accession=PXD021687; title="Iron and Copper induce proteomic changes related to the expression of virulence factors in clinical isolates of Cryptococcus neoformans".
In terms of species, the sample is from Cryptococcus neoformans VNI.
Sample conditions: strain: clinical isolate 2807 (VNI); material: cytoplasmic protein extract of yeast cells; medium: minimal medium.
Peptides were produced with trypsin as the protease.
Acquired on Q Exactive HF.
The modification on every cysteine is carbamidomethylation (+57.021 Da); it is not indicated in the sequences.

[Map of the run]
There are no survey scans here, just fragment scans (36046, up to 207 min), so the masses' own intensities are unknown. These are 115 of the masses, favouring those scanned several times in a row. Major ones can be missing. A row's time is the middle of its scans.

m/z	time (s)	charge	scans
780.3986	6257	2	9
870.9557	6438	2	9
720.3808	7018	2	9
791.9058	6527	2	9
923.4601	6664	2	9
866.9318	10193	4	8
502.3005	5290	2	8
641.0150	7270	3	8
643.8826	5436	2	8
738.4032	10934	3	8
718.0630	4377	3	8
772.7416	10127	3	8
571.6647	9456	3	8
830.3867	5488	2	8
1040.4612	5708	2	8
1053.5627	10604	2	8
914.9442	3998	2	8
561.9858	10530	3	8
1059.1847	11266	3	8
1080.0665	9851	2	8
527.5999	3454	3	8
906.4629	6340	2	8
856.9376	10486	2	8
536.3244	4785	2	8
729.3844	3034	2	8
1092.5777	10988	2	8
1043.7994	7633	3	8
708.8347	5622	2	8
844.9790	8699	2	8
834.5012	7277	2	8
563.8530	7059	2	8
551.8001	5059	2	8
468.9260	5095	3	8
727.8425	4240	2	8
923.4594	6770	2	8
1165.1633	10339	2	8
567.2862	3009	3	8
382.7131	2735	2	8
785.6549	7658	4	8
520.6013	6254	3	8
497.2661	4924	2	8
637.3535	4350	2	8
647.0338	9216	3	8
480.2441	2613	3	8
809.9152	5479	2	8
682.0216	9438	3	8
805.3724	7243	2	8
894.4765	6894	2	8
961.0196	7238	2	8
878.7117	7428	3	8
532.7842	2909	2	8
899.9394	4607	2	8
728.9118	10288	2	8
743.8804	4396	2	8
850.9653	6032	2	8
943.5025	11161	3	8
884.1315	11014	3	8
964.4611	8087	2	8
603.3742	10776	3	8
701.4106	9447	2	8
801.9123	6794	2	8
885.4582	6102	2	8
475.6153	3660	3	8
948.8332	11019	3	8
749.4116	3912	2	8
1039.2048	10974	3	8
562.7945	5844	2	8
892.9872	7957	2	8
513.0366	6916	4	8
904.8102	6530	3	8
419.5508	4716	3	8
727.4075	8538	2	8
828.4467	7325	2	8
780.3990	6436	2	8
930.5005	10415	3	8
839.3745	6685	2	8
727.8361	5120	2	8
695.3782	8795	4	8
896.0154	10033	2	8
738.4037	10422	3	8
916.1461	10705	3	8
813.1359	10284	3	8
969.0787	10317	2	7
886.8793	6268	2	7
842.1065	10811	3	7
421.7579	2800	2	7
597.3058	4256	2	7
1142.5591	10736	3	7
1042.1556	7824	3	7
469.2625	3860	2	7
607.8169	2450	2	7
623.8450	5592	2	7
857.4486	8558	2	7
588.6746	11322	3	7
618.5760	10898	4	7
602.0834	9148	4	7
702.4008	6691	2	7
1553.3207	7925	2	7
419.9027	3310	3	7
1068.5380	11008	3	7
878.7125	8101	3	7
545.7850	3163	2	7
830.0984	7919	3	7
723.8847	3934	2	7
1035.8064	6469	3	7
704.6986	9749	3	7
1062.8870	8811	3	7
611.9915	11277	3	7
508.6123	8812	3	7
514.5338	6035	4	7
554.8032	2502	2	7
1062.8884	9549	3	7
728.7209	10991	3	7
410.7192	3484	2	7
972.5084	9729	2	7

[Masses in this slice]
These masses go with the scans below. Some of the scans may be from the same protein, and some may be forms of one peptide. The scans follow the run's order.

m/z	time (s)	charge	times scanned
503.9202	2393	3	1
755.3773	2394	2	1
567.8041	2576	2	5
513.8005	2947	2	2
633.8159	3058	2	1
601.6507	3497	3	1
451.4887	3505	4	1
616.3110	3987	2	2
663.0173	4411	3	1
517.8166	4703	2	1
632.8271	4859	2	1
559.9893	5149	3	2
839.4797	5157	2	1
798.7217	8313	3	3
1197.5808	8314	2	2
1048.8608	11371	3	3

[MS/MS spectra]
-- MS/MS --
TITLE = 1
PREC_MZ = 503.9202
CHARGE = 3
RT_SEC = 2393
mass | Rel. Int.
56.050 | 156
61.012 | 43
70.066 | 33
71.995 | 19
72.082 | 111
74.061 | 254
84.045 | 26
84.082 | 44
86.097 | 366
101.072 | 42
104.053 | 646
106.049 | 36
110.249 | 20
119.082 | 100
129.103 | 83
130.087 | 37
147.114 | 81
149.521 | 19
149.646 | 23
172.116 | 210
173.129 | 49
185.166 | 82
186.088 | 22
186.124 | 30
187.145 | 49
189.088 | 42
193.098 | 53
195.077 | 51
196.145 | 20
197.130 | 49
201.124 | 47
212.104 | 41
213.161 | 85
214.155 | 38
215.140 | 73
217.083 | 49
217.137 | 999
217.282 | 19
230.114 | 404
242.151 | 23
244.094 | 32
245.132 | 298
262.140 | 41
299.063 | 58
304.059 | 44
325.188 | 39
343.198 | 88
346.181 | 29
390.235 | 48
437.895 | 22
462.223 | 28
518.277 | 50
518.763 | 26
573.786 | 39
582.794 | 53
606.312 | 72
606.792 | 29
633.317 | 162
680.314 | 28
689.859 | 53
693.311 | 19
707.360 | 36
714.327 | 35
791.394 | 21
Peak annotations: y1 = 147.114 | y1++ = 74.061 | y2 = 262.140 | y3 = 390.235 | y5 = 606.312 | y6 = 707.360 | y8++ = 462.223 | y9++ = 518.763 | y10++ = 582.794 | y11++ = 633.317 | y12++ = 689.859 | b2 = 245.132 | b3 = 346.181 | y1-H2O = 129.103 | y1-NH3 = 130.087 | y10-H2O++ = 573.786 | a2 = 217.137 | int(LT-CO) = 187.145 | int(TD-CO) = 189.088 | int(LT-H2O) = 197.130 | int(TQ-H2O) = 212.104 | int(QI-CO) = 214.155 | int(LT) = 215.140 | int(TD) = 217.083 | int(TQ) = 230.114 | int(QI) = 242.151 | int(LTQ-H2O) = 325.188 | int(LTQ) = 343.198 | immonium Q-NH3 = 84.045 | immonium K-NH3 = 84.082 | immonium L/I = 86.097 | immonium Q = 101.072 | immonium M = 104.053
Top candidate: MLTQITDTTDKDK (prob. 0.99)

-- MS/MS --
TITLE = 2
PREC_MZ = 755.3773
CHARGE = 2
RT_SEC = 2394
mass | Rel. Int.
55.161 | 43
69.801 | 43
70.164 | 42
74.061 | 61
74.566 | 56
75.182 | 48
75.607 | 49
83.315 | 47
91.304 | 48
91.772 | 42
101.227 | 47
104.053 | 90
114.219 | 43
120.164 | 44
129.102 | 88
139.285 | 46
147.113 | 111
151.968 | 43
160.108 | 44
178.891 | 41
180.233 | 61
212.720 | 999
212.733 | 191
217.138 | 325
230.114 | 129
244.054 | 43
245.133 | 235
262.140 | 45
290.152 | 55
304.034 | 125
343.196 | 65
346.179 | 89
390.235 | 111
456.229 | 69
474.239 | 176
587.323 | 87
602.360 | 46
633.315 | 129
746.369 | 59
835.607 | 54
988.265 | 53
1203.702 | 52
The same neutral mass as scan 1, at another charge and at about the same time. The peaks in common include scan 1's b2, b3, y1, y2, y3 and y11++.
Peak annotations: y1 = 147.113 | y2 = 262.140 | y3 = 390.235 | y11++ = 633.315 | b2 = 245.133 | b3 = 346.179 | b4 = 474.239 | b5 = 587.323 | y1-H2O = 129.102 | b4-H2O = 456.229 | a2 = 217.138 | p-H2O++ = 746.369 | int(LTQ) = 343.196 | immonium T = 74.061 | immonium M = 104.053
Top candidate: MLTQITDTTDKDK (prob. 0.99)

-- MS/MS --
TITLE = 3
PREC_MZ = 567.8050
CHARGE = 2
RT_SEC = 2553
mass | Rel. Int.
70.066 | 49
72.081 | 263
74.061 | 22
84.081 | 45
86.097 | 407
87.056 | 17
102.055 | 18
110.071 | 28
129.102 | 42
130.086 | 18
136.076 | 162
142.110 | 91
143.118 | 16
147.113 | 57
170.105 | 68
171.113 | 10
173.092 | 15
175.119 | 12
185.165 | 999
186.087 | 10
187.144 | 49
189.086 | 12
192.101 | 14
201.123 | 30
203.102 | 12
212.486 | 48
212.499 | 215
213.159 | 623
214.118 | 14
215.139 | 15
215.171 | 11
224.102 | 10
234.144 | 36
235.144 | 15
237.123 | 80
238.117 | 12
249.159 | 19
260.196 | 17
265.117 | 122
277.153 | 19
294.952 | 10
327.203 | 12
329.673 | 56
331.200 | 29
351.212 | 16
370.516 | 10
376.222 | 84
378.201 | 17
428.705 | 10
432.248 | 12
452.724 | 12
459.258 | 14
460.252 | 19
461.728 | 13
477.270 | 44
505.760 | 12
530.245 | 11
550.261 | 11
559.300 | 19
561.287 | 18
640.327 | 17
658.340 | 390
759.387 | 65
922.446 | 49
Peak annotations: y1 = 147.113 | y2 = 234.144 | y5 = 561.287 | y6 = 658.340 | y6++ = 329.673 | y7 = 759.387 | y8 = 922.446 | y8++ = 461.728 | b2 = 213.159 | b3 = 376.222 | b4 = 477.270 | y1-H2O = 129.102 | y1-NH3 = 130.086 | y6-H2O = 640.327 | y8-H2O++ = 452.724 | b4-H2O = 459.258 | a2 = 185.165 | int(YT-CO) = 237.123 | int(IY-CO) = 249.159 | int(YT) = 265.117 | int(IY) = 277.153 | int(IYT) = 378.201 | immonium P = 70.066 | immonium V = 72.081 | immonium T = 74.061 | immonium K-NH3 = 84.081 | immonium L/I = 86.097 | immonium E = 102.055 | immonium Y = 136.076
Top candidate: VIYTPPTESK (prob. 0.99)

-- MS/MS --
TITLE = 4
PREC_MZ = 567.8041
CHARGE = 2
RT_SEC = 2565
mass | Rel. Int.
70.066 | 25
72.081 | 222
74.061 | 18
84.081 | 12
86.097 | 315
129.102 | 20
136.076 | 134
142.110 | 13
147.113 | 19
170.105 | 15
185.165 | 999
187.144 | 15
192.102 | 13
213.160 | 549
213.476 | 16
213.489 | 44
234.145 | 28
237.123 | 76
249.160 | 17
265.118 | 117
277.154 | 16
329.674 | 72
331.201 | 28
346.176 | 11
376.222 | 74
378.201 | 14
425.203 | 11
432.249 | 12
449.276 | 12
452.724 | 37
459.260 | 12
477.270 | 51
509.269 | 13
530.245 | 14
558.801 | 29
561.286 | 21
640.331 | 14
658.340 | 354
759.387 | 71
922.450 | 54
Same precursor as scan 3 and at about the same time. The peaks in common include scan 3's b4, y1, y2, y5, y6, y6++, y7 and y8.
Peak annotations: y1 = 147.113 | y2 = 234.145 | y5 = 561.286 | y6 = 658.340 | y6++ = 329.674 | y7 = 759.387 | y8 = 922.450 | b2 = 213.160 | b3 = 376.222 | b4 = 477.270 | y1-H2O = 129.102 | y6-H2O = 640.331 | y8-H2O++ = 452.724 | y9-H2O++ = 509.269 | b4-H2O = 459.260 | a2 = 185.165 | a4 = 449.276 | p-H2O++ = 558.801 | int(YT-CO) = 237.123 | int(IY-CO) = 249.160 | int(YT) = 265.118 | int(IY) = 277.154 | int(IYT) = 378.201 | int(PPTE) = 425.203 | immonium P = 70.066 | immonium V = 72.081 | immonium T = 74.061 | immonium K-NH3 = 84.081 | immonium L/I = 86.097 | immonium Y = 136.076
Top candidate: VIYTPPTESK (prob. 0.99)

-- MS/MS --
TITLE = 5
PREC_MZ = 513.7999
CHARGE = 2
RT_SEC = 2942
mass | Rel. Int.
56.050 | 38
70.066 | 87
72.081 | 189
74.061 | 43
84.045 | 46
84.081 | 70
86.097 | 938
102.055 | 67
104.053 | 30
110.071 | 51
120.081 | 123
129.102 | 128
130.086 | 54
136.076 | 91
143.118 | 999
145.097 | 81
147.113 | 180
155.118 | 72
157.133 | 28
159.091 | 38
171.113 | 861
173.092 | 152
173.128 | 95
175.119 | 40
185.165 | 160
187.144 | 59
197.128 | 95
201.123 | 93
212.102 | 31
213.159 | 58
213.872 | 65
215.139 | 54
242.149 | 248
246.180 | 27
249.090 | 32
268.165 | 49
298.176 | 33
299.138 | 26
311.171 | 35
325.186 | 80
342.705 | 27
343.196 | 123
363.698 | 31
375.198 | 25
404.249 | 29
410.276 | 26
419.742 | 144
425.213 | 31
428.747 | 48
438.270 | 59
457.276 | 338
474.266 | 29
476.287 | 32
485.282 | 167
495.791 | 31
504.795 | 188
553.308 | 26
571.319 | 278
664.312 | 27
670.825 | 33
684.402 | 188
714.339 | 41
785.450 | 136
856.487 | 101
Peak annotations: y1 = 147.113 | y2 = 246.180 | y4 = 457.276 | y5 = 571.319 | y6 = 684.402 | y6++ = 342.705 | y7 = 785.450 | y8 = 856.487 | y8++ = 428.747 | b2 = 171.113 | b3 = 242.149 | b4 = 343.196 | y1-H2O = 129.102 | y1-NH3 = 130.086 | y8-H2O++ = 419.742 | y9-H2O++ = 476.287 | b4-H2O = 325.186 | b5-H2O = 438.270 | a2 = 143.118 | p-H2O++ = 504.795 | int(AT-CO) = 145.097 | int(AT) = 173.092 | int(TL-CO) = 187.144 | int(TL-H2O) = 197.128 | int(NP) = 212.102 | int(TL) = 215.139 | int(PNV) = 311.171 | int(NPNV) = 425.213 | immonium P = 70.066 | immonium V = 72.081 | immonium T = 74.061 | immonium K-NH3 = 84.081 | immonium L/I = 86.097
Top candidate: GLATLNPNVK (prob. 0.99)

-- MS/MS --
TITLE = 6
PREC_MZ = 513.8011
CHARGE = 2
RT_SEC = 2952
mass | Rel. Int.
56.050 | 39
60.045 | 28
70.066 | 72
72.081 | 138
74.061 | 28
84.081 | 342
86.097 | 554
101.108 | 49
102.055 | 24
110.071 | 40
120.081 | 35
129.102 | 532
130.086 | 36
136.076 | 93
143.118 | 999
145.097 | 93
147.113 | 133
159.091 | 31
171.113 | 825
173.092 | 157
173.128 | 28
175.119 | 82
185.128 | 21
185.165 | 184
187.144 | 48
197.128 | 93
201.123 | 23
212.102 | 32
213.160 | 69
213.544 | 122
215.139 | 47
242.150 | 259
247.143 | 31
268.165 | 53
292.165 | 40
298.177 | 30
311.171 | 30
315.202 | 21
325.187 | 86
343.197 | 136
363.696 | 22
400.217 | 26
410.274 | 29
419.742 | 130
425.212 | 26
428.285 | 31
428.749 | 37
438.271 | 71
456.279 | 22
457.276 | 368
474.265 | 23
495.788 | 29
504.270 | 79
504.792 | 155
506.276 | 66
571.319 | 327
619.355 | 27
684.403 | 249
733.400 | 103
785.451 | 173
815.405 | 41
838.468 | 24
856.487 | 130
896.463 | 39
The same precursor as scan 5 and at about the same time. The peaks in common include that scan's b4, y1, y4, y5, y6, y7, y8 and y8++.
Peak annotations: y1 = 147.113 | y4 = 457.276 | y5 = 571.319 | y6 = 684.403 | y7 = 785.451 | y8 = 856.487 | y8++ = 428.749 | b2 = 171.113 | b3 = 242.150 | b4 = 343.197 | b5 = 456.279 | y1-H2O = 129.102 | y1-NH3 = 130.086 | y8-H2O++ = 419.742 | b4-H2O = 325.187 | b5-H2O = 438.271 | a2 = 143.118 | a4 = 315.202 | a5 = 428.285 | p-H2O++ = 504.792 | int(AT-CO) = 145.097 | int(AT) = 173.092 | int(LA) = 185.128 | int(TL-CO) = 187.144 | int(TL-H2O) = 197.128 | int(NP) = 212.102 | int(TL) = 215.139 | int(PNV) = 311.171 | int(ATLN) = 400.217 | int(NPNV) = 425.212 | immonium P = 70.066 | immonium V = 72.081 | immonium T = 74.061 | immonium K-NH3 = 84.081 | immonium L/I = 86.097 | immonium K = 101.108
Top candidate: GLATLNPNVK (prob. 0.99)
Probable co-eluting peptide: KYNLSMLR (2+), giving y1 = 175.119 | b2 = 292.165 | y4 = 506.276 | y5 = 619.355 | y6 = 733.400 | y7 = 896.463

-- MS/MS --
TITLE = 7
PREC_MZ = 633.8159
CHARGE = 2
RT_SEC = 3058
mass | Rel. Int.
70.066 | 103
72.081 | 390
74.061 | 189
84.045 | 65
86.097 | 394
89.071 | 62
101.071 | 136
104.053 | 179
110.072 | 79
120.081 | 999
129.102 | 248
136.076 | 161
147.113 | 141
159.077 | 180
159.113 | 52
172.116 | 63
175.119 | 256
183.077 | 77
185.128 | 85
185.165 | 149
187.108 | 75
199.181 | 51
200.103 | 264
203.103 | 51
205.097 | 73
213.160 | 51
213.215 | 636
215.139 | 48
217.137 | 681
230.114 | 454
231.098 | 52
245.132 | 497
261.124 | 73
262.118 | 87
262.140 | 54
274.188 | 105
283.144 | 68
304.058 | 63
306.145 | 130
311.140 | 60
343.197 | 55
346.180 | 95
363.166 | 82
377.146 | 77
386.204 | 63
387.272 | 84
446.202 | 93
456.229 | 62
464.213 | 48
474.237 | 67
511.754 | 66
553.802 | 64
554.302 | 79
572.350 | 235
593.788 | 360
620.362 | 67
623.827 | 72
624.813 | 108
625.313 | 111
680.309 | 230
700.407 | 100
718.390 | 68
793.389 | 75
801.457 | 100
Against scan 1, the neutral mass is about 243.12 Da lighter. Recurring here: scan 1's b2, b3, y1 and y2. Moved by the same mass, divided by the ion's charge: that scan's y11++ to 511.754 (y9++ here).
Peak annotations: y1 = 147.113 | y2 = 262.140 | y6 = 680.309 | y7 = 793.389 | y9++ = 511.754 | b2 = 245.132 | b3 = 346.180 | b4 = 474.237 | y1-H2O = 129.102 | b4-H2O = 456.229 | a2 = 217.137 | p-H2O++ = 624.813 | int(LTQ) = 343.197 | immonium T = 74.061 | immonium Q-NH3 = 84.045 | immonium L/I = 86.097 | immonium Q = 101.071 | immonium M = 104.053 | p-H2O++ M+1 = 625.313
Top candidate: MLTQITDTTDK (prob. 0.99)

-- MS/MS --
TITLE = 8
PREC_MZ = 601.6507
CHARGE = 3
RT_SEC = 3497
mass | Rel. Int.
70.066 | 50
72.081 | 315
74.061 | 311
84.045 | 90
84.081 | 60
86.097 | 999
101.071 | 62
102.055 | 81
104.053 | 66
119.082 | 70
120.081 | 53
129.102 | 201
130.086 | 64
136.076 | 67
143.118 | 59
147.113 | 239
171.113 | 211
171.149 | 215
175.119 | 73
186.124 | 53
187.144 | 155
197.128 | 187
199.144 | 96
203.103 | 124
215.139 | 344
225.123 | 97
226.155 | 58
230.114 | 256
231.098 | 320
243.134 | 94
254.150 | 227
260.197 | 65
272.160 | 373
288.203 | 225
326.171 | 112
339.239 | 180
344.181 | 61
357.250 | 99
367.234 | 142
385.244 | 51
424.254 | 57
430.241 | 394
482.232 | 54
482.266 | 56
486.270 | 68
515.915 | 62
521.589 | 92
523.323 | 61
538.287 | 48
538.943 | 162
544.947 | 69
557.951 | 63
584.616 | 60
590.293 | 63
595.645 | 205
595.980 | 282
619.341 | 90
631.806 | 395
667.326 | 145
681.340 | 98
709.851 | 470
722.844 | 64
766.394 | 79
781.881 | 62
Peak annotations: y1 = 175.119 | y4 = 430.241 | y8++ = 482.232 | y11++ = 631.806 | y12++ = 681.340 | y13++ = 709.851 | y14++ = 766.394 | y15+++ = 544.947 | b2 = 171.113 | b3 = 272.160 | b4 = 385.244 | b3-H2O = 254.150 | b4-H2O = 367.234 | b5-H2O = 424.254 | b6-H2O = 523.323 | a2 = 143.118 | a4 = 357.250 | p-H2O+++ = 595.645 | p-NH3+++ = 595.980 | int(TL-CO) = 187.144 | int(VP) = 197.128 | int(TL) = 215.139 | int(LE-H2O) = 225.123 | int(LE) = 243.134 | immonium P = 70.066 | immonium V = 72.081 | immonium T = 74.061 | immonium E-H2O = 84.045 | immonium L/I = 86.097 | immonium E = 102.055
Top candidate: LGTLGVGLEHCHVPGTR (prob. 0.99)

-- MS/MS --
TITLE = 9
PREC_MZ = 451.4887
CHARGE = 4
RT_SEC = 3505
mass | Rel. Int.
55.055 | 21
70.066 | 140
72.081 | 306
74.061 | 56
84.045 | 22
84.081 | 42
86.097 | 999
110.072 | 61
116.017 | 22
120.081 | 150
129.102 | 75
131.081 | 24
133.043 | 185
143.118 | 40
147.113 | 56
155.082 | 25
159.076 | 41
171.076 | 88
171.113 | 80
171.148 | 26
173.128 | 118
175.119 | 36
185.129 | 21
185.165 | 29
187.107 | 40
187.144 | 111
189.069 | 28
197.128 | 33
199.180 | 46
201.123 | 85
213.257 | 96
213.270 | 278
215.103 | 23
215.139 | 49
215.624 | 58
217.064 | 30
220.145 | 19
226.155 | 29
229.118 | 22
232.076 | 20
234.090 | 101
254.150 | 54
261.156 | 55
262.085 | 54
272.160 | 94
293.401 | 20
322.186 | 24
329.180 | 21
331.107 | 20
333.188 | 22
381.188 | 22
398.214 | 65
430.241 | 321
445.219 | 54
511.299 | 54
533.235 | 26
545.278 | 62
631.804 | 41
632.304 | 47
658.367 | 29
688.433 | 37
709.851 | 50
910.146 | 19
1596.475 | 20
Same neutral mass as scan 8, at another charge and at about the same time. Recurring here: scan 8's b2, b3, y1, y4, y11++ and y13++.
Peak annotations: y1 = 175.119 | y3 = 333.188 | y4 = 430.241 | y4++ = 215.624 | y11++ = 631.804 | y13++ = 709.851 | b2 = 171.113 | b3 = 272.160 | y5-H2O = 511.299 | b3-H2O = 254.150 | a2 = 143.118 | int(GT-CO) = 131.081 | int(PG) = 155.082 | int(GT) = 159.076 | int(TL-CO) = 187.144 | int(VP) = 197.128 | int(TL) = 215.139 | int(GTLG) = 329.180 | immonium P = 70.066 | immonium V = 72.081 | immonium T = 74.061 | immonium E-H2O = 84.045 | immonium L/I = 86.097 | immonium H = 110.072 | immonium C(cam) = 133.043 | y11++ M+1 = 632.304
Top candidate: LGTLGVGLEHCHVPGTR (prob. 0.90)

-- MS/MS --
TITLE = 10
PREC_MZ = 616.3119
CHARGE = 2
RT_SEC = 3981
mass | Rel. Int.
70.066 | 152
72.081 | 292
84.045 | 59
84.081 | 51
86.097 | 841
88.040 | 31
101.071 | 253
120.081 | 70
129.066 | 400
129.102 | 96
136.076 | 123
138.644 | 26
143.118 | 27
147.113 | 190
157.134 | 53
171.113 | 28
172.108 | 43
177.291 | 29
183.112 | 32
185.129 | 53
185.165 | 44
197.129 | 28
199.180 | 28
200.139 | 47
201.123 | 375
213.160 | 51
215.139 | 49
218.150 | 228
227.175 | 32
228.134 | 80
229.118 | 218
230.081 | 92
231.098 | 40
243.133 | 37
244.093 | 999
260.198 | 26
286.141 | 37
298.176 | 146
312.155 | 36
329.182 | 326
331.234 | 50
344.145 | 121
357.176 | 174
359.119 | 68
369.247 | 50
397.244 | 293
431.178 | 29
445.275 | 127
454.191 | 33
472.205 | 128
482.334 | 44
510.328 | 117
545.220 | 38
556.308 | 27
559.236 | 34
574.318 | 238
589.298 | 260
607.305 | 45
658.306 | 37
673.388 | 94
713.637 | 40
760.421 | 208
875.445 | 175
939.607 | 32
Peak annotations: y1 = 147.113 | y2 = 218.150 | y3 = 331.234 | y4 = 445.275 | y5 = 574.318 | y6 = 673.388 | y7 = 760.421 | y8 = 875.445 | b2 = 129.066 | b3 = 244.093 | b4 = 357.176 | b5 = 472.205 | b6 = 559.236 | b7 = 658.306 | y1-H2O = 129.102 | y2-H2O = 200.139 | y2-NH3 = 201.123 | y5-H2O = 556.308 | b5-H2O = 454.191 | a2 = 101.071 | a4 = 329.182 | p-H2O++ = 607.305 | int(IA-CO) = 157.134 | int(IA) = 185.129 | int(NI) = 228.134 | int(DL) = 229.118 | int(DLD) = 344.145 | int(DLDS) = 431.178 | immonium V = 72.081 | immonium E-H2O = 84.045 | immonium K-NH3 = 84.081 | immonium L/I = 86.097 | immonium D = 88.040
Top candidate: GADLDSVENIAK (prob. 0.99)

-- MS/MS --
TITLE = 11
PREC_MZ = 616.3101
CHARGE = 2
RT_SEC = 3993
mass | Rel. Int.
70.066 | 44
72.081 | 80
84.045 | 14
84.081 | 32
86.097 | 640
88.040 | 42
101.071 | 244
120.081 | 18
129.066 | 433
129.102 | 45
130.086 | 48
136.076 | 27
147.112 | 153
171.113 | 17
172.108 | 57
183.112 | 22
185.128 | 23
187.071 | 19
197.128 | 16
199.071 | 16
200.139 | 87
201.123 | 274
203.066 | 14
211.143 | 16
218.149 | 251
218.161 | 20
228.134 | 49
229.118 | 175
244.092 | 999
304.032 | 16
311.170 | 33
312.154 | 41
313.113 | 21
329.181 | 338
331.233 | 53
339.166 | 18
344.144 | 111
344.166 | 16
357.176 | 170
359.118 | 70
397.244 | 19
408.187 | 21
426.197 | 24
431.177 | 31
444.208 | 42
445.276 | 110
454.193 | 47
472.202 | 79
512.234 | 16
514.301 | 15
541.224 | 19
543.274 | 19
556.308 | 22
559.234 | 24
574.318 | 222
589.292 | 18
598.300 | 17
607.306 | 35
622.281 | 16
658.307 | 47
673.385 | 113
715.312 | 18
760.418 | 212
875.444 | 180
Same precursor as scan 10 and at about the same time. Shared peaks include that scan's y1, y2, y3, y4, y5, y6, y7 and y8.
Peak annotations: y1 = 147.112 | y2 = 218.149 | y3 = 331.233 | y4 = 445.276 | y5 = 574.318 | y6 = 673.385 | y7 = 760.418 | y8 = 875.444 | b2 = 129.066 | b3 = 244.092 | b4 = 357.176 | b5 = 472.202 | b6 = 559.234 | b7 = 658.307 | y1-H2O = 129.102 | y1-NH3 = 130.086 | y2-H2O = 200.139 | y2-NH3 = 201.123 | y5-H2O = 556.308 | y10-H2O++ = 543.274 | b4-H2O = 339.166 | b5-H2O = 454.193 | b6-H2O = 541.224 | a2 = 101.071 | a4 = 329.181 | a5 = 444.208 | p-H2O++ = 607.306 | int(IA) = 185.128 | int(AD) = 187.071 | int(DS) = 203.066 | int(NI) = 228.134 | int(DL) = 229.118 | int(DLD) = 344.144 | int(DLDS) = 431.177 | immonium V = 72.081 | immonium E-H2O = 84.045 | immonium K-NH3 = 84.081 | immonium L/I = 86.097 | immonium D = 88.040
Top candidate: GADLDSVENIAK (prob. 0.99)

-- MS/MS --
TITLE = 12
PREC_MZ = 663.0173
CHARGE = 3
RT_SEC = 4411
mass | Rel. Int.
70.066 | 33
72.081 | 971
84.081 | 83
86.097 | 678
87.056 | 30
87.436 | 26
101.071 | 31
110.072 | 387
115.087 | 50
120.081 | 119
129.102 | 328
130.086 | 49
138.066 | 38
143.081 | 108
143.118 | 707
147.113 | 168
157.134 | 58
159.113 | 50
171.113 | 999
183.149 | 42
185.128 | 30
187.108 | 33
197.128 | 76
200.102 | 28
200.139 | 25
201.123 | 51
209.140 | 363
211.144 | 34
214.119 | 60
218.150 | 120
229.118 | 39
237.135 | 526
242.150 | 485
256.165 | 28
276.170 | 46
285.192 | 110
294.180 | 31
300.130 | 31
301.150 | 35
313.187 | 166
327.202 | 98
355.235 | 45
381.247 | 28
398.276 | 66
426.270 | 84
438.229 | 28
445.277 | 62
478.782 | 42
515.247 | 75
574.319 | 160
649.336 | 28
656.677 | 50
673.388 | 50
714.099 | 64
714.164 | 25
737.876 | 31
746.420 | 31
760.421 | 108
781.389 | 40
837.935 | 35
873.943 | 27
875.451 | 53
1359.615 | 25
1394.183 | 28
Compared with scan 10, this peptide measures about 755.42 Da heavier. The peaks in common include scan 10's y1, y2, y4, y5, y6, y7 and y8.
Peak annotations: y1 = 147.113 | y2 = 218.150 | y4 = 445.277 | y5 = 574.319 | y6 = 673.388 | y7 = 760.421 | y8 = 875.451 | y8++ = 438.229 | y14++ = 737.876 | y15++ = 781.389 | y16++ = 837.935 | b2 = 171.113 | b3 = 242.150 | b4 = 313.187 | b5 = 426.270 | y1-H2O = 129.102 | y1-NH3 = 130.086 | y2-H2O = 200.139 | y2-NH3 = 201.123 | a2 = 143.118 | a4 = 285.192 | a5 = 398.276 | int(AA-CO) = 115.087 | int(AA) = 143.081 | int(AL-CO) = 157.134 | int(SV-CO) = 159.113 | int(AL) = 185.128 | int(SV) = 187.108 | int(AAA) = 214.119 | int(DL) = 229.118 | int(AAL) = 256.165 | int(DKG) = 301.150 | int(AAAL) = 327.202 | immonium V = 72.081 | immonium K-NH3 = 84.081 | immonium L/I = 86.097 | immonium N = 87.056
Top candidate: VAAALSDKGADLDSVENIAK (prob. 0.99)

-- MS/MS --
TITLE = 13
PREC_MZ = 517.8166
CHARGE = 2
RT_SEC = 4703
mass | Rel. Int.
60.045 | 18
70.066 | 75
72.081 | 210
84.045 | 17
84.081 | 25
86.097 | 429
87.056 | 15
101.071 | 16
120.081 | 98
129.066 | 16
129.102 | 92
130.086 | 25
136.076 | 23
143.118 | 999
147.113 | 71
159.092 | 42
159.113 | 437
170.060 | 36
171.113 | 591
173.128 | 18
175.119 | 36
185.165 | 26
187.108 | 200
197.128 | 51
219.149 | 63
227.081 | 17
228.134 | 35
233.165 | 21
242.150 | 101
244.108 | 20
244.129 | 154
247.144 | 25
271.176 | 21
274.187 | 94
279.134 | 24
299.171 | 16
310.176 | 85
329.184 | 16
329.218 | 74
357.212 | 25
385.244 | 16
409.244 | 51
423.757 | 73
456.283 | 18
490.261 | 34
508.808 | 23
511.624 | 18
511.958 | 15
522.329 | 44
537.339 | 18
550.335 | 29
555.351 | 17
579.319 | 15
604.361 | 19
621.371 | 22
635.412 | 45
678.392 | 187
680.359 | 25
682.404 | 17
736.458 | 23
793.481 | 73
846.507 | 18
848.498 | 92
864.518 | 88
Peak annotations: y1 = 147.113 | y2 = 310.176 | y3 = 409.244 | y4 = 522.329 | y5 = 635.412 | y6 = 736.458 | y7 = 793.481 | y8 = 864.518 | b2 = 171.113 | b3 = 242.150 | b4 = 299.171 | y1-H2O = 129.102 | y1-NH3 = 130.086 | y8-H2O = 846.507 | y8-H2O++ = 423.757 | a2 = 143.118 | a4 = 271.176 | p-H2O++ = 508.808 | int(AG-CO) = 101.071 | int(AG) = 129.066 | int(GTIL) = 385.244 | immonium V = 72.081 | immonium K-NH3 = 84.081 | immonium L/I = 86.097 | immonium Y = 136.076
Top candidate: GLAGTILVYK (prob. 0.99)

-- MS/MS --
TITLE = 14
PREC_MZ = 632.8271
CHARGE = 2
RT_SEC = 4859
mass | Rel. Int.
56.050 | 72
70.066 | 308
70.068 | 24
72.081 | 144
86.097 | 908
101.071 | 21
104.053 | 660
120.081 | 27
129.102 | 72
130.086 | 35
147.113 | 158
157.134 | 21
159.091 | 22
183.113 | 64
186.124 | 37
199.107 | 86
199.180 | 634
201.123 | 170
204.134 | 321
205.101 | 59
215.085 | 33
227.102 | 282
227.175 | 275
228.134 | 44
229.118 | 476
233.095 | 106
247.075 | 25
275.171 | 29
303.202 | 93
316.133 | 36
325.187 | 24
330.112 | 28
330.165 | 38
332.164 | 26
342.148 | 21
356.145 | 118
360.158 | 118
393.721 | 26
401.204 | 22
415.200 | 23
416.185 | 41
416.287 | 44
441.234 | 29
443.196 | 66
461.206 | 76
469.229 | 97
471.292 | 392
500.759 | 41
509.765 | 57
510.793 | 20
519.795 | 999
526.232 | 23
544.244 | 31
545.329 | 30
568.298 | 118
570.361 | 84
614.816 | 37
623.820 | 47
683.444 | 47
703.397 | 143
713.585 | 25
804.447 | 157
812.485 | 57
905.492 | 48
Peak annotations: y1 = 147.113 | y2 = 204.134 | y3 = 303.202 | y4 = 416.287 | y5 = 545.329 | y7 = 703.397 | y8 = 804.447 | y9 = 905.492 | b2 = 229.118 | b3 = 360.158 | b4 = 461.206 | y1-H2O = 129.102 | y1-NH3 = 130.086 | y2-H2O = 186.124 | y8-H2O++ = 393.721 | y10-H2O++ = 509.765 | b3-H2O = 342.148 | b4-H2O = 443.196 | b5-H2O = 544.244 | a2 = 201.123 | a3 = 332.164 | p-H2O++ = 623.820 | int(MT-CO) = 205.101 | int(MT-H2O) = 215.085 | int(MT) = 233.095 | int(DM) = 247.075 | int(SEL) = 330.165 | int(ASEL) = 401.204 | immonium V = 72.081 | immonium L/I = 86.097 | immonium M = 104.053
Top candidate: LDMTTASELVGK (prob. 0.99)
Probable co-eluting peptide: IIPEELVPVQK (2+), giving b2 = 227.175 | y2 = 275.171 | y4 = 471.292 | y5 = 570.361 | y6 = 683.444 | y7 = 812.485

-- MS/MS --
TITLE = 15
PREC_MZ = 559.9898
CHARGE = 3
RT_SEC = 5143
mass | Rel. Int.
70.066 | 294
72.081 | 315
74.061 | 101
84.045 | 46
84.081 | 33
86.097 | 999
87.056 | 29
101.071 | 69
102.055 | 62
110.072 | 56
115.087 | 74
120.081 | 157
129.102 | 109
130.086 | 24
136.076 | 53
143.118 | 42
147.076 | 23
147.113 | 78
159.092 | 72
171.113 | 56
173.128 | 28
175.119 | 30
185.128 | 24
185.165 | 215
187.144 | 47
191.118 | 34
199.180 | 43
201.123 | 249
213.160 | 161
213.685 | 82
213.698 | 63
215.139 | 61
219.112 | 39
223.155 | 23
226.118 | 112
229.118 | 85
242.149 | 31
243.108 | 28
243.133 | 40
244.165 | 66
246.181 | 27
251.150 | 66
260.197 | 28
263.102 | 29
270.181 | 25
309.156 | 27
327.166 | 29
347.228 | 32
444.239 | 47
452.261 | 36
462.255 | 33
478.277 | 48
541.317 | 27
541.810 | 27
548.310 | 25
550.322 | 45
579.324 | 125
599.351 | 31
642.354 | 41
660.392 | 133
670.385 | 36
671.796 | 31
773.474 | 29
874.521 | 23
Peak annotations: y1 = 147.113 | y1++ = 74.061 | y2 = 260.197 | y3 = 347.228 | y4 = 462.255 | y6 = 660.392 | y7 = 773.474 | y8 = 874.521 | y10++ = 550.322 | b2 = 251.150 | b4 = 478.277 | b5 = 579.324 | y1-H2O = 129.102 | y1-NH3 = 130.086 | y10-H2O++ = 541.317 | y10-NH3++ = 541.810 | a2 = 223.155 | int(SL-CO) = 173.128 | int(LV-CO) = 185.165 | int(TL-CO) = 187.144 | int(SL) = 201.123 | int(LV) = 213.160 | int(TL) = 215.139 | int(PQ) = 226.118 | int(TPQ-H2O) = 309.156 | int(TPQ) = 327.166 | immonium P = 70.066 | immonium V = 72.081 | immonium Q-NH3 = 84.045 | immonium K-NH3 = 84.081 | immonium L/I = 86.097 | immonium N = 87.056 | immonium Q = 101.071 | immonium H = 110.072
Top candidate: HLLNTPQTLVVDSLK (prob. 0.99)

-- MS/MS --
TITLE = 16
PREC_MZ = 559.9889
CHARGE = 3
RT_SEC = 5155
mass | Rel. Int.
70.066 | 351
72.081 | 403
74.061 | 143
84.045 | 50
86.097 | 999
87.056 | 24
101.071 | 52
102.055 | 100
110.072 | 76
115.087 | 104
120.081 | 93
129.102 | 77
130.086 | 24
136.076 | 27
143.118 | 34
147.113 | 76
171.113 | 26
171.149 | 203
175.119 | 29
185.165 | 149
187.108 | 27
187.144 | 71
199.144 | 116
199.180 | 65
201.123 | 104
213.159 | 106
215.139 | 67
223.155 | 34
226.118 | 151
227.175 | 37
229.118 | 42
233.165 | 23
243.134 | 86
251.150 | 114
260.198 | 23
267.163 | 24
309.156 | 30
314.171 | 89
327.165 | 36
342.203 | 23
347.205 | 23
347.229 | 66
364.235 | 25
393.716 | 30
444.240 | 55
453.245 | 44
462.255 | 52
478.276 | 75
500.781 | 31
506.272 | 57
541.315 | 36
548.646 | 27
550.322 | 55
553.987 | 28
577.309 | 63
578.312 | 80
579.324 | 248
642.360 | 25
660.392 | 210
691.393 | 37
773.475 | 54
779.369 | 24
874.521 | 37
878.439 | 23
The same precursor as scan 15 and at about the same time. Recurring here: scan 15's y1++, y2, y3, y4, y6, y7, y8 and y10++.
Peak annotations: y1 = 147.113 | y1++ = 74.061 | y2 = 260.198 | y3 = 347.229 | y4 = 462.255 | y6 = 660.392 | y7 = 773.475 | y8 = 874.521 | y10++ = 550.322 | b2 = 251.150 | b3 = 364.235 | b4 = 478.276 | b5 = 579.324 | b8++ = 453.245 | y1-H2O = 129.102 | y1-NH3 = 130.086 | y4-H2O = 444.240 | y10-H2O++ = 541.315 | b7-H2O++ = 393.716 | b9-H2O++ = 500.781 | a2 = 223.155 | p-H2O+++ = 553.987 | int(VV-CO) = 171.149 | int(LV-CO) = 185.165 | int(TL-CO) = 187.144 | int(VV) = 199.144 | int(LL-CO) = 199.180 | int(SL) = 201.123 | int(LV) = 213.159 | int(TL) = 215.139 | int(PQ) = 226.118 | int(LL) = 227.175 | int(TPQ-H2O) = 309.156 | int(VVD) = 314.171 | int(TPQ) = 327.165 | immonium P = 70.066 | immonium V = 72.081 | immonium Q-NH3 = 84.045 | immonium L/I = 86.097 | immonium N = 87.056 | immonium Q = 101.071 | immonium H = 110.072
Top candidate: HLLNTPQTLVVDSLK (prob. 0.99)

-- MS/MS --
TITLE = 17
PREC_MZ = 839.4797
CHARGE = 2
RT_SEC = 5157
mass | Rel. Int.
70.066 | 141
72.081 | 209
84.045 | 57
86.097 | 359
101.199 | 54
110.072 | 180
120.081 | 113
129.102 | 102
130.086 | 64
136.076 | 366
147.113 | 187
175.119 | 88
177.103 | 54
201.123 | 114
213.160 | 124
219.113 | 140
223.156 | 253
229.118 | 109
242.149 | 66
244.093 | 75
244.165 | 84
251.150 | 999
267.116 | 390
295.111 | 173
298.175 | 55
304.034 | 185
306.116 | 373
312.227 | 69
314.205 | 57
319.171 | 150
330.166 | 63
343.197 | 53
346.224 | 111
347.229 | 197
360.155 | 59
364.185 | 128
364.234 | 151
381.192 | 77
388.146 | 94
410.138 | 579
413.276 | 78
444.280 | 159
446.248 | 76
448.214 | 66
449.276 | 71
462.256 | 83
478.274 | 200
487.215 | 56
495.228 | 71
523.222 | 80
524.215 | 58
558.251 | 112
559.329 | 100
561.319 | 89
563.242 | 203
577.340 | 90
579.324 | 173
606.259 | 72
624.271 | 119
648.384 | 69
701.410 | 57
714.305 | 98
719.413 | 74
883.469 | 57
The same neutral mass as scan 16, at another charge and at about the same time. Recurring here: that scan's b2, b3, b4, b5, y1, y3 and y4.
Peak annotations: y1 = 147.113 | y3 = 347.229 | y4 = 462.256 | y5 = 561.319 | b2 = 251.150 | b3 = 364.234 | b4 = 478.274 | b5 = 579.324 | y1-H2O = 129.102 | y1-NH3 = 130.086 | b3-H2O = 346.224 | a2 = 223.156 | int(LVV) = 312.227 | int(TLV) = 314.205 | int(QTL) = 343.197 | int(TLVV) = 413.276 | immonium P = 70.066 | immonium V = 72.081 | immonium Q-NH3 = 84.045 | immonium L/I = 86.097 | immonium H = 110.072
Top candidate: HLLNTPQTLVVDSLK (prob. 0.99)
Probable co-eluting peptide: YMDLTYDTIDESGR (2+), giving y1 = 175.119 | b2 = 295.111 | y3 = 319.171 | b3 = 410.138 | y4 = 448.214 | b4 = 523.222 | y5 = 563.242 | b5 = 624.271

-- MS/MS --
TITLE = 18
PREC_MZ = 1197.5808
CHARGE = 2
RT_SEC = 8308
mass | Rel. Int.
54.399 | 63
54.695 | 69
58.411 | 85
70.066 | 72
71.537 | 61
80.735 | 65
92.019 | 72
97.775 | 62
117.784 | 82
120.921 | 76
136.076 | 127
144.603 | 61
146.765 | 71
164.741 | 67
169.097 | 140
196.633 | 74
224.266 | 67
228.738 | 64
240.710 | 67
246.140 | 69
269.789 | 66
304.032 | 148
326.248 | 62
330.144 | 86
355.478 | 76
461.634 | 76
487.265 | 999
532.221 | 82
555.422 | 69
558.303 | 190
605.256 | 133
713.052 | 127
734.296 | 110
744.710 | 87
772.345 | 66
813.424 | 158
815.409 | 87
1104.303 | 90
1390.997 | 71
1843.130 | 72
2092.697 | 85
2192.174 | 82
Peak annotations: y4 = 487.265 | y5 = 558.303 | y8 = 813.424 | b2 = 169.097 | b6 = 605.256 | b7 = 734.296 | immonium P = 70.066 | immonium Y = 136.076
Top candidate: APYSADEILEYLDTPASAPGWK (prob. 0.90)

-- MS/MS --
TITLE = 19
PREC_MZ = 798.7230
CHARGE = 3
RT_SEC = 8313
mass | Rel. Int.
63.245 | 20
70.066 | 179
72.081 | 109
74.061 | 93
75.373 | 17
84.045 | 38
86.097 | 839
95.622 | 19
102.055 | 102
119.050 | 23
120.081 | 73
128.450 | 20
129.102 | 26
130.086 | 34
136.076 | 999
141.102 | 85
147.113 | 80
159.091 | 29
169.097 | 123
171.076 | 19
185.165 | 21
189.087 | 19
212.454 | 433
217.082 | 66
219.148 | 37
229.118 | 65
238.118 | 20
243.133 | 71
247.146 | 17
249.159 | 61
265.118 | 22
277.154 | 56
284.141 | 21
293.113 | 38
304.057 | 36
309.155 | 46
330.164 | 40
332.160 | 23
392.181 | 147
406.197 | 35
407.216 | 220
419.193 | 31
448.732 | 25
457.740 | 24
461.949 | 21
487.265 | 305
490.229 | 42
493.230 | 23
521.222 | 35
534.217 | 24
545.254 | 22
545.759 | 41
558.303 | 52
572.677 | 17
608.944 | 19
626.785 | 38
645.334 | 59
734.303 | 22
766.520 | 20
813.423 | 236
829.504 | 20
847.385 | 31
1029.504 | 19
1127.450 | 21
The same neutral mass as scan 18, in a different charge state and at about the same time. Recurring here: scan 18's b2, b7, y4, y5 and y8.
Peak annotations: y1 = 147.113 | y1++ = 74.061 | y4 = 487.265 | y5 = 558.303 | y6 = 645.334 | y8 = 813.423 | y8++ = 407.216 | y9++ = 457.740 | y10 = 1029.504 | b2 = 169.097 | b3 = 332.160 | b4 = 419.193 | b5 = 490.229 | b7 = 734.303 | b8 = 847.385 | y1-H2O = 129.102 | y1-NH3 = 130.086 | y9-H2O++ = 448.732 | a2 = 141.102 | int(DT-CO) = 189.087 | int(DT) = 217.082 | int(LD) = 229.118 | int(EI) = 243.133 | int(YL-CO) = 249.159 | int(EY-CO) = 265.118 | int(YL) = 277.154 | int(EY) = 293.113 | int(LDT) = 330.164 | int(YLD) = 392.181 | int(LEY) = 406.197 | int(YLDT) = 493.230 | int(EYLD) = 521.222 | int(PYSAD) = 534.217 | immonium P = 70.066 | immonium E-H2O = 84.045 | immonium L/I = 86.097 | immonium E = 102.055 | immonium Y = 136.076 | immonium W = 159.091
Top candidate: APYSADEILEYLDTPASAPGWK (prob. 0.99)

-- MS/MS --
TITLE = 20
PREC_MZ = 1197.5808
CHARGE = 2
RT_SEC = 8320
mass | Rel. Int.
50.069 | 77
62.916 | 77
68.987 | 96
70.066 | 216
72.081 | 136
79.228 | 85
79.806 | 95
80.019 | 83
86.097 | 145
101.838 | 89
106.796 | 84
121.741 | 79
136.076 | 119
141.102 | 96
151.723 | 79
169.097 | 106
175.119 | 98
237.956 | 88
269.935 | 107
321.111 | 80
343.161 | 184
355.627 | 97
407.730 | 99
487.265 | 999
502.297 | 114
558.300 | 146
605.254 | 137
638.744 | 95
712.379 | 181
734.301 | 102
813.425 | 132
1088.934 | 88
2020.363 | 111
The same precursor as scan 18 and at about the same time. The peaks in common include that scan's b2, b6, b7, y4, y5 and y8.
Peak annotations: y4 = 487.265 | y5 = 558.300 | y8 = 813.425 | b2 = 169.097 | b6 = 605.254 | b7 = 734.301 | a2 = 141.102 | immonium P = 70.066 | immonium L/I = 86.097 | immonium Y = 136.076
Top candidate: APYSADEILEYLDTPASAPGWK (prob. 0.90)

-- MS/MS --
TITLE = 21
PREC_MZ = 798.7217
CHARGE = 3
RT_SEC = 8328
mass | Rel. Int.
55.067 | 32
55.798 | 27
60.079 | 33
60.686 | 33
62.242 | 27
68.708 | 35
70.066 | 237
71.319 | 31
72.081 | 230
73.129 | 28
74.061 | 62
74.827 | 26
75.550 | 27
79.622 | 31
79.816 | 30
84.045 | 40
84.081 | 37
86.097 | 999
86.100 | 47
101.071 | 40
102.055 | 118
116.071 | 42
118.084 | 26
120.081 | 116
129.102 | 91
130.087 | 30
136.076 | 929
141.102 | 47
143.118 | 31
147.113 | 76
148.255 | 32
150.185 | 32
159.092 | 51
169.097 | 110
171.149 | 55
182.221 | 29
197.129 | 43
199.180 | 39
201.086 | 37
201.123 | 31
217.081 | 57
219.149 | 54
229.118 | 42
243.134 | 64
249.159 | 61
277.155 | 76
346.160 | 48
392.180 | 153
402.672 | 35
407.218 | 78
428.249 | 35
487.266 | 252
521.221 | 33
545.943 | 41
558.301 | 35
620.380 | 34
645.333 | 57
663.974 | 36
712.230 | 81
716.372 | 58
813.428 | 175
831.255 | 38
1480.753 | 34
Same neutral mass as scan 18, at another charge and at about the same time. The peaks in common include that scan's b2, y4, y5 and y8.
Peak annotations: y1 = 147.113 | y1++ = 74.061 | y4 = 487.266 | y5 = 558.301 | y6 = 645.333 | y7 = 716.372 | y8 = 813.428 | y8++ = 407.218 | b2 = 169.097 | y1-H2O = 129.102 | y1-NH3 = 130.087 | a2 = 141.102 | int(LD-CO) = 201.123 | int(DT) = 217.081 | int(LD) = 229.118 | int(EI) = 243.134 | int(YL-CO) = 249.159 | int(YL) = 277.155 | int(YLD) = 392.180 | int(EYLD) = 521.221 | immonium P = 70.066 | immonium E-H2O = 84.045 | immonium K-NH3 = 84.081 | immonium L/I = 86.097 | immonium E = 102.055 | immonium Y = 136.076 | immonium W = 159.092
Top candidate: APYSADEILEYLDTPASAPGWK (prob. 0.90)

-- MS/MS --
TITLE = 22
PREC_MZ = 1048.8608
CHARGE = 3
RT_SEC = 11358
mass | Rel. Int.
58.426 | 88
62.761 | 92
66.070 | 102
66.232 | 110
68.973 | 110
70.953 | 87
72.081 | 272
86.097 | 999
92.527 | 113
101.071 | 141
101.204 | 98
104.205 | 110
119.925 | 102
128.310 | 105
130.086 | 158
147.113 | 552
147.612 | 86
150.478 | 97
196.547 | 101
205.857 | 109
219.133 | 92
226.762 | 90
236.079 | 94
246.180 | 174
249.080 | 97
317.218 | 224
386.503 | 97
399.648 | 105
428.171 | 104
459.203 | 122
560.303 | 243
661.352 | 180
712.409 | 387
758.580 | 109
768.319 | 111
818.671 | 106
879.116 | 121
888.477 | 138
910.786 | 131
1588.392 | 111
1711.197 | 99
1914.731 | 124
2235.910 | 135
Peak annotations: y1 = 147.113 | y2 = 246.180 | y3 = 317.218 | y5 = 560.303 | y6 = 661.352 | y9 = 888.477 | y1-NH3 = 130.086 | immonium V = 72.081 | immonium L/I = 86.097
Top candidate: GDGSDEVVLLVNDLGAISELEMGGLTNEAVK (prob. 0.60)

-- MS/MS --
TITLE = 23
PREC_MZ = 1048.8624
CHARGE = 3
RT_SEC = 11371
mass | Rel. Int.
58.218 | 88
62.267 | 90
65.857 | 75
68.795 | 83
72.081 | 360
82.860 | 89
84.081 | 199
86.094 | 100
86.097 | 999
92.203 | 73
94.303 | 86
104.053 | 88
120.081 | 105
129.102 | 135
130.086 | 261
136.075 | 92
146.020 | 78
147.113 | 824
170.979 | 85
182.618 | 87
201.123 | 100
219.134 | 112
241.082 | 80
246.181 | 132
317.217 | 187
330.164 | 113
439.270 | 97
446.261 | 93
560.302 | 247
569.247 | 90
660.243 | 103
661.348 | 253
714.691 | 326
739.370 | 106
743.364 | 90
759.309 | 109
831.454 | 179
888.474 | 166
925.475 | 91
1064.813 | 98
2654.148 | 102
Peak annotations: y1 = 147.113 | y2 = 246.181 | y3 = 317.217 | y4 = 446.261 | y5 = 560.302 | y6 = 661.348 | y8 = 831.454 | y9 = 888.474 | y14++ = 739.370 | b7 = 660.243 | b8 = 759.309 | y1-H2O = 129.102 | y1-NH3 = 130.086 | int(IS) = 201.123 | int(ISE) = 330.164 | immonium V = 72.081 | immonium K-NH3 = 84.081 | immonium L/I = 86.097 | immonium M = 104.053
Top candidate: GDGSDEVVLLVNDLGAISELEMGGLTNEAVK (prob. 0.90)

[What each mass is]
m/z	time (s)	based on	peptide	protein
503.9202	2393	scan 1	MLTQITDTTDKDK	Dihydroxyacetone kinase (J9VIA1)
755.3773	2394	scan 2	MLTQITDTTDKDK	Dihydroxyacetone kinase (J9VIA1)
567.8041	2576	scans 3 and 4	VIYTPPTESK	Dihydroxyacetone kinase (J9VIA1)
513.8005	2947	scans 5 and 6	GLATLNPNVK	Dihydroxyacetone kinase (J9VIA1)
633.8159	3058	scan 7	MLTQITDTTDK	Dihydroxyacetone kinase (J9VIA1)
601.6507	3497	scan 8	LGTLGVGLEHCHVPGTR	Dihydroxyacetone kinase (J9VIA1)
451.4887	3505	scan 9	LGTLGVGLEHCHVPGTR	Dihydroxyacetone kinase (J9VIA1)
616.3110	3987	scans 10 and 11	GADLDSVENIAK	Dihydroxyacetone kinase (J9VIA1)
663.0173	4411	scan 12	VAAALSDKGADLDSVENIAK	Dihydroxyacetone kinase (J9VIA1)
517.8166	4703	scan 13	GLAGTILVYK	Dihydroxyacetone kinase (J9VIA1)
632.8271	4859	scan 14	LDMTTASELVGK	Dihydroxyacetone kinase (J9VIA1)
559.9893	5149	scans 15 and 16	HLLNTPQTLVVDSLK	Dihydroxyacetone kinase (J9VIA1)
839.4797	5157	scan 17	HLLNTPQTLVVDSLK	Dihydroxyacetone kinase (J9VIA1)
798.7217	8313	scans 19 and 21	APYSADEILEYLDTPASAPGWK	Dihydroxyacetone kinase (J9VIA1)
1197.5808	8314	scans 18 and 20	APYSADEILEYLDTPASAPGWK	Dihydroxyacetone kinase (J9VIA1)
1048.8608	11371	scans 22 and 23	GDGSDEVVLLVNDLGAISELEMGGLTNEAVK	Dihydroxyacetone kinase (J9VIA1)

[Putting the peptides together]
- Scans 1, 2, 3, 4, 5, 6, 7, 8, 9, 10, 11, 12, 13, 14, 15, 16, 17, 18, 19, 20, 21 and 23: 12 peptides of Dihydroxyacetone kinase (CNAG_02799, J9VIA1). These scans cover residues 7-31, 38-47, 154-183, 189-205, 231-255, 262-292 and 332-353 of its 591 residues. Scan 22 may belong here too.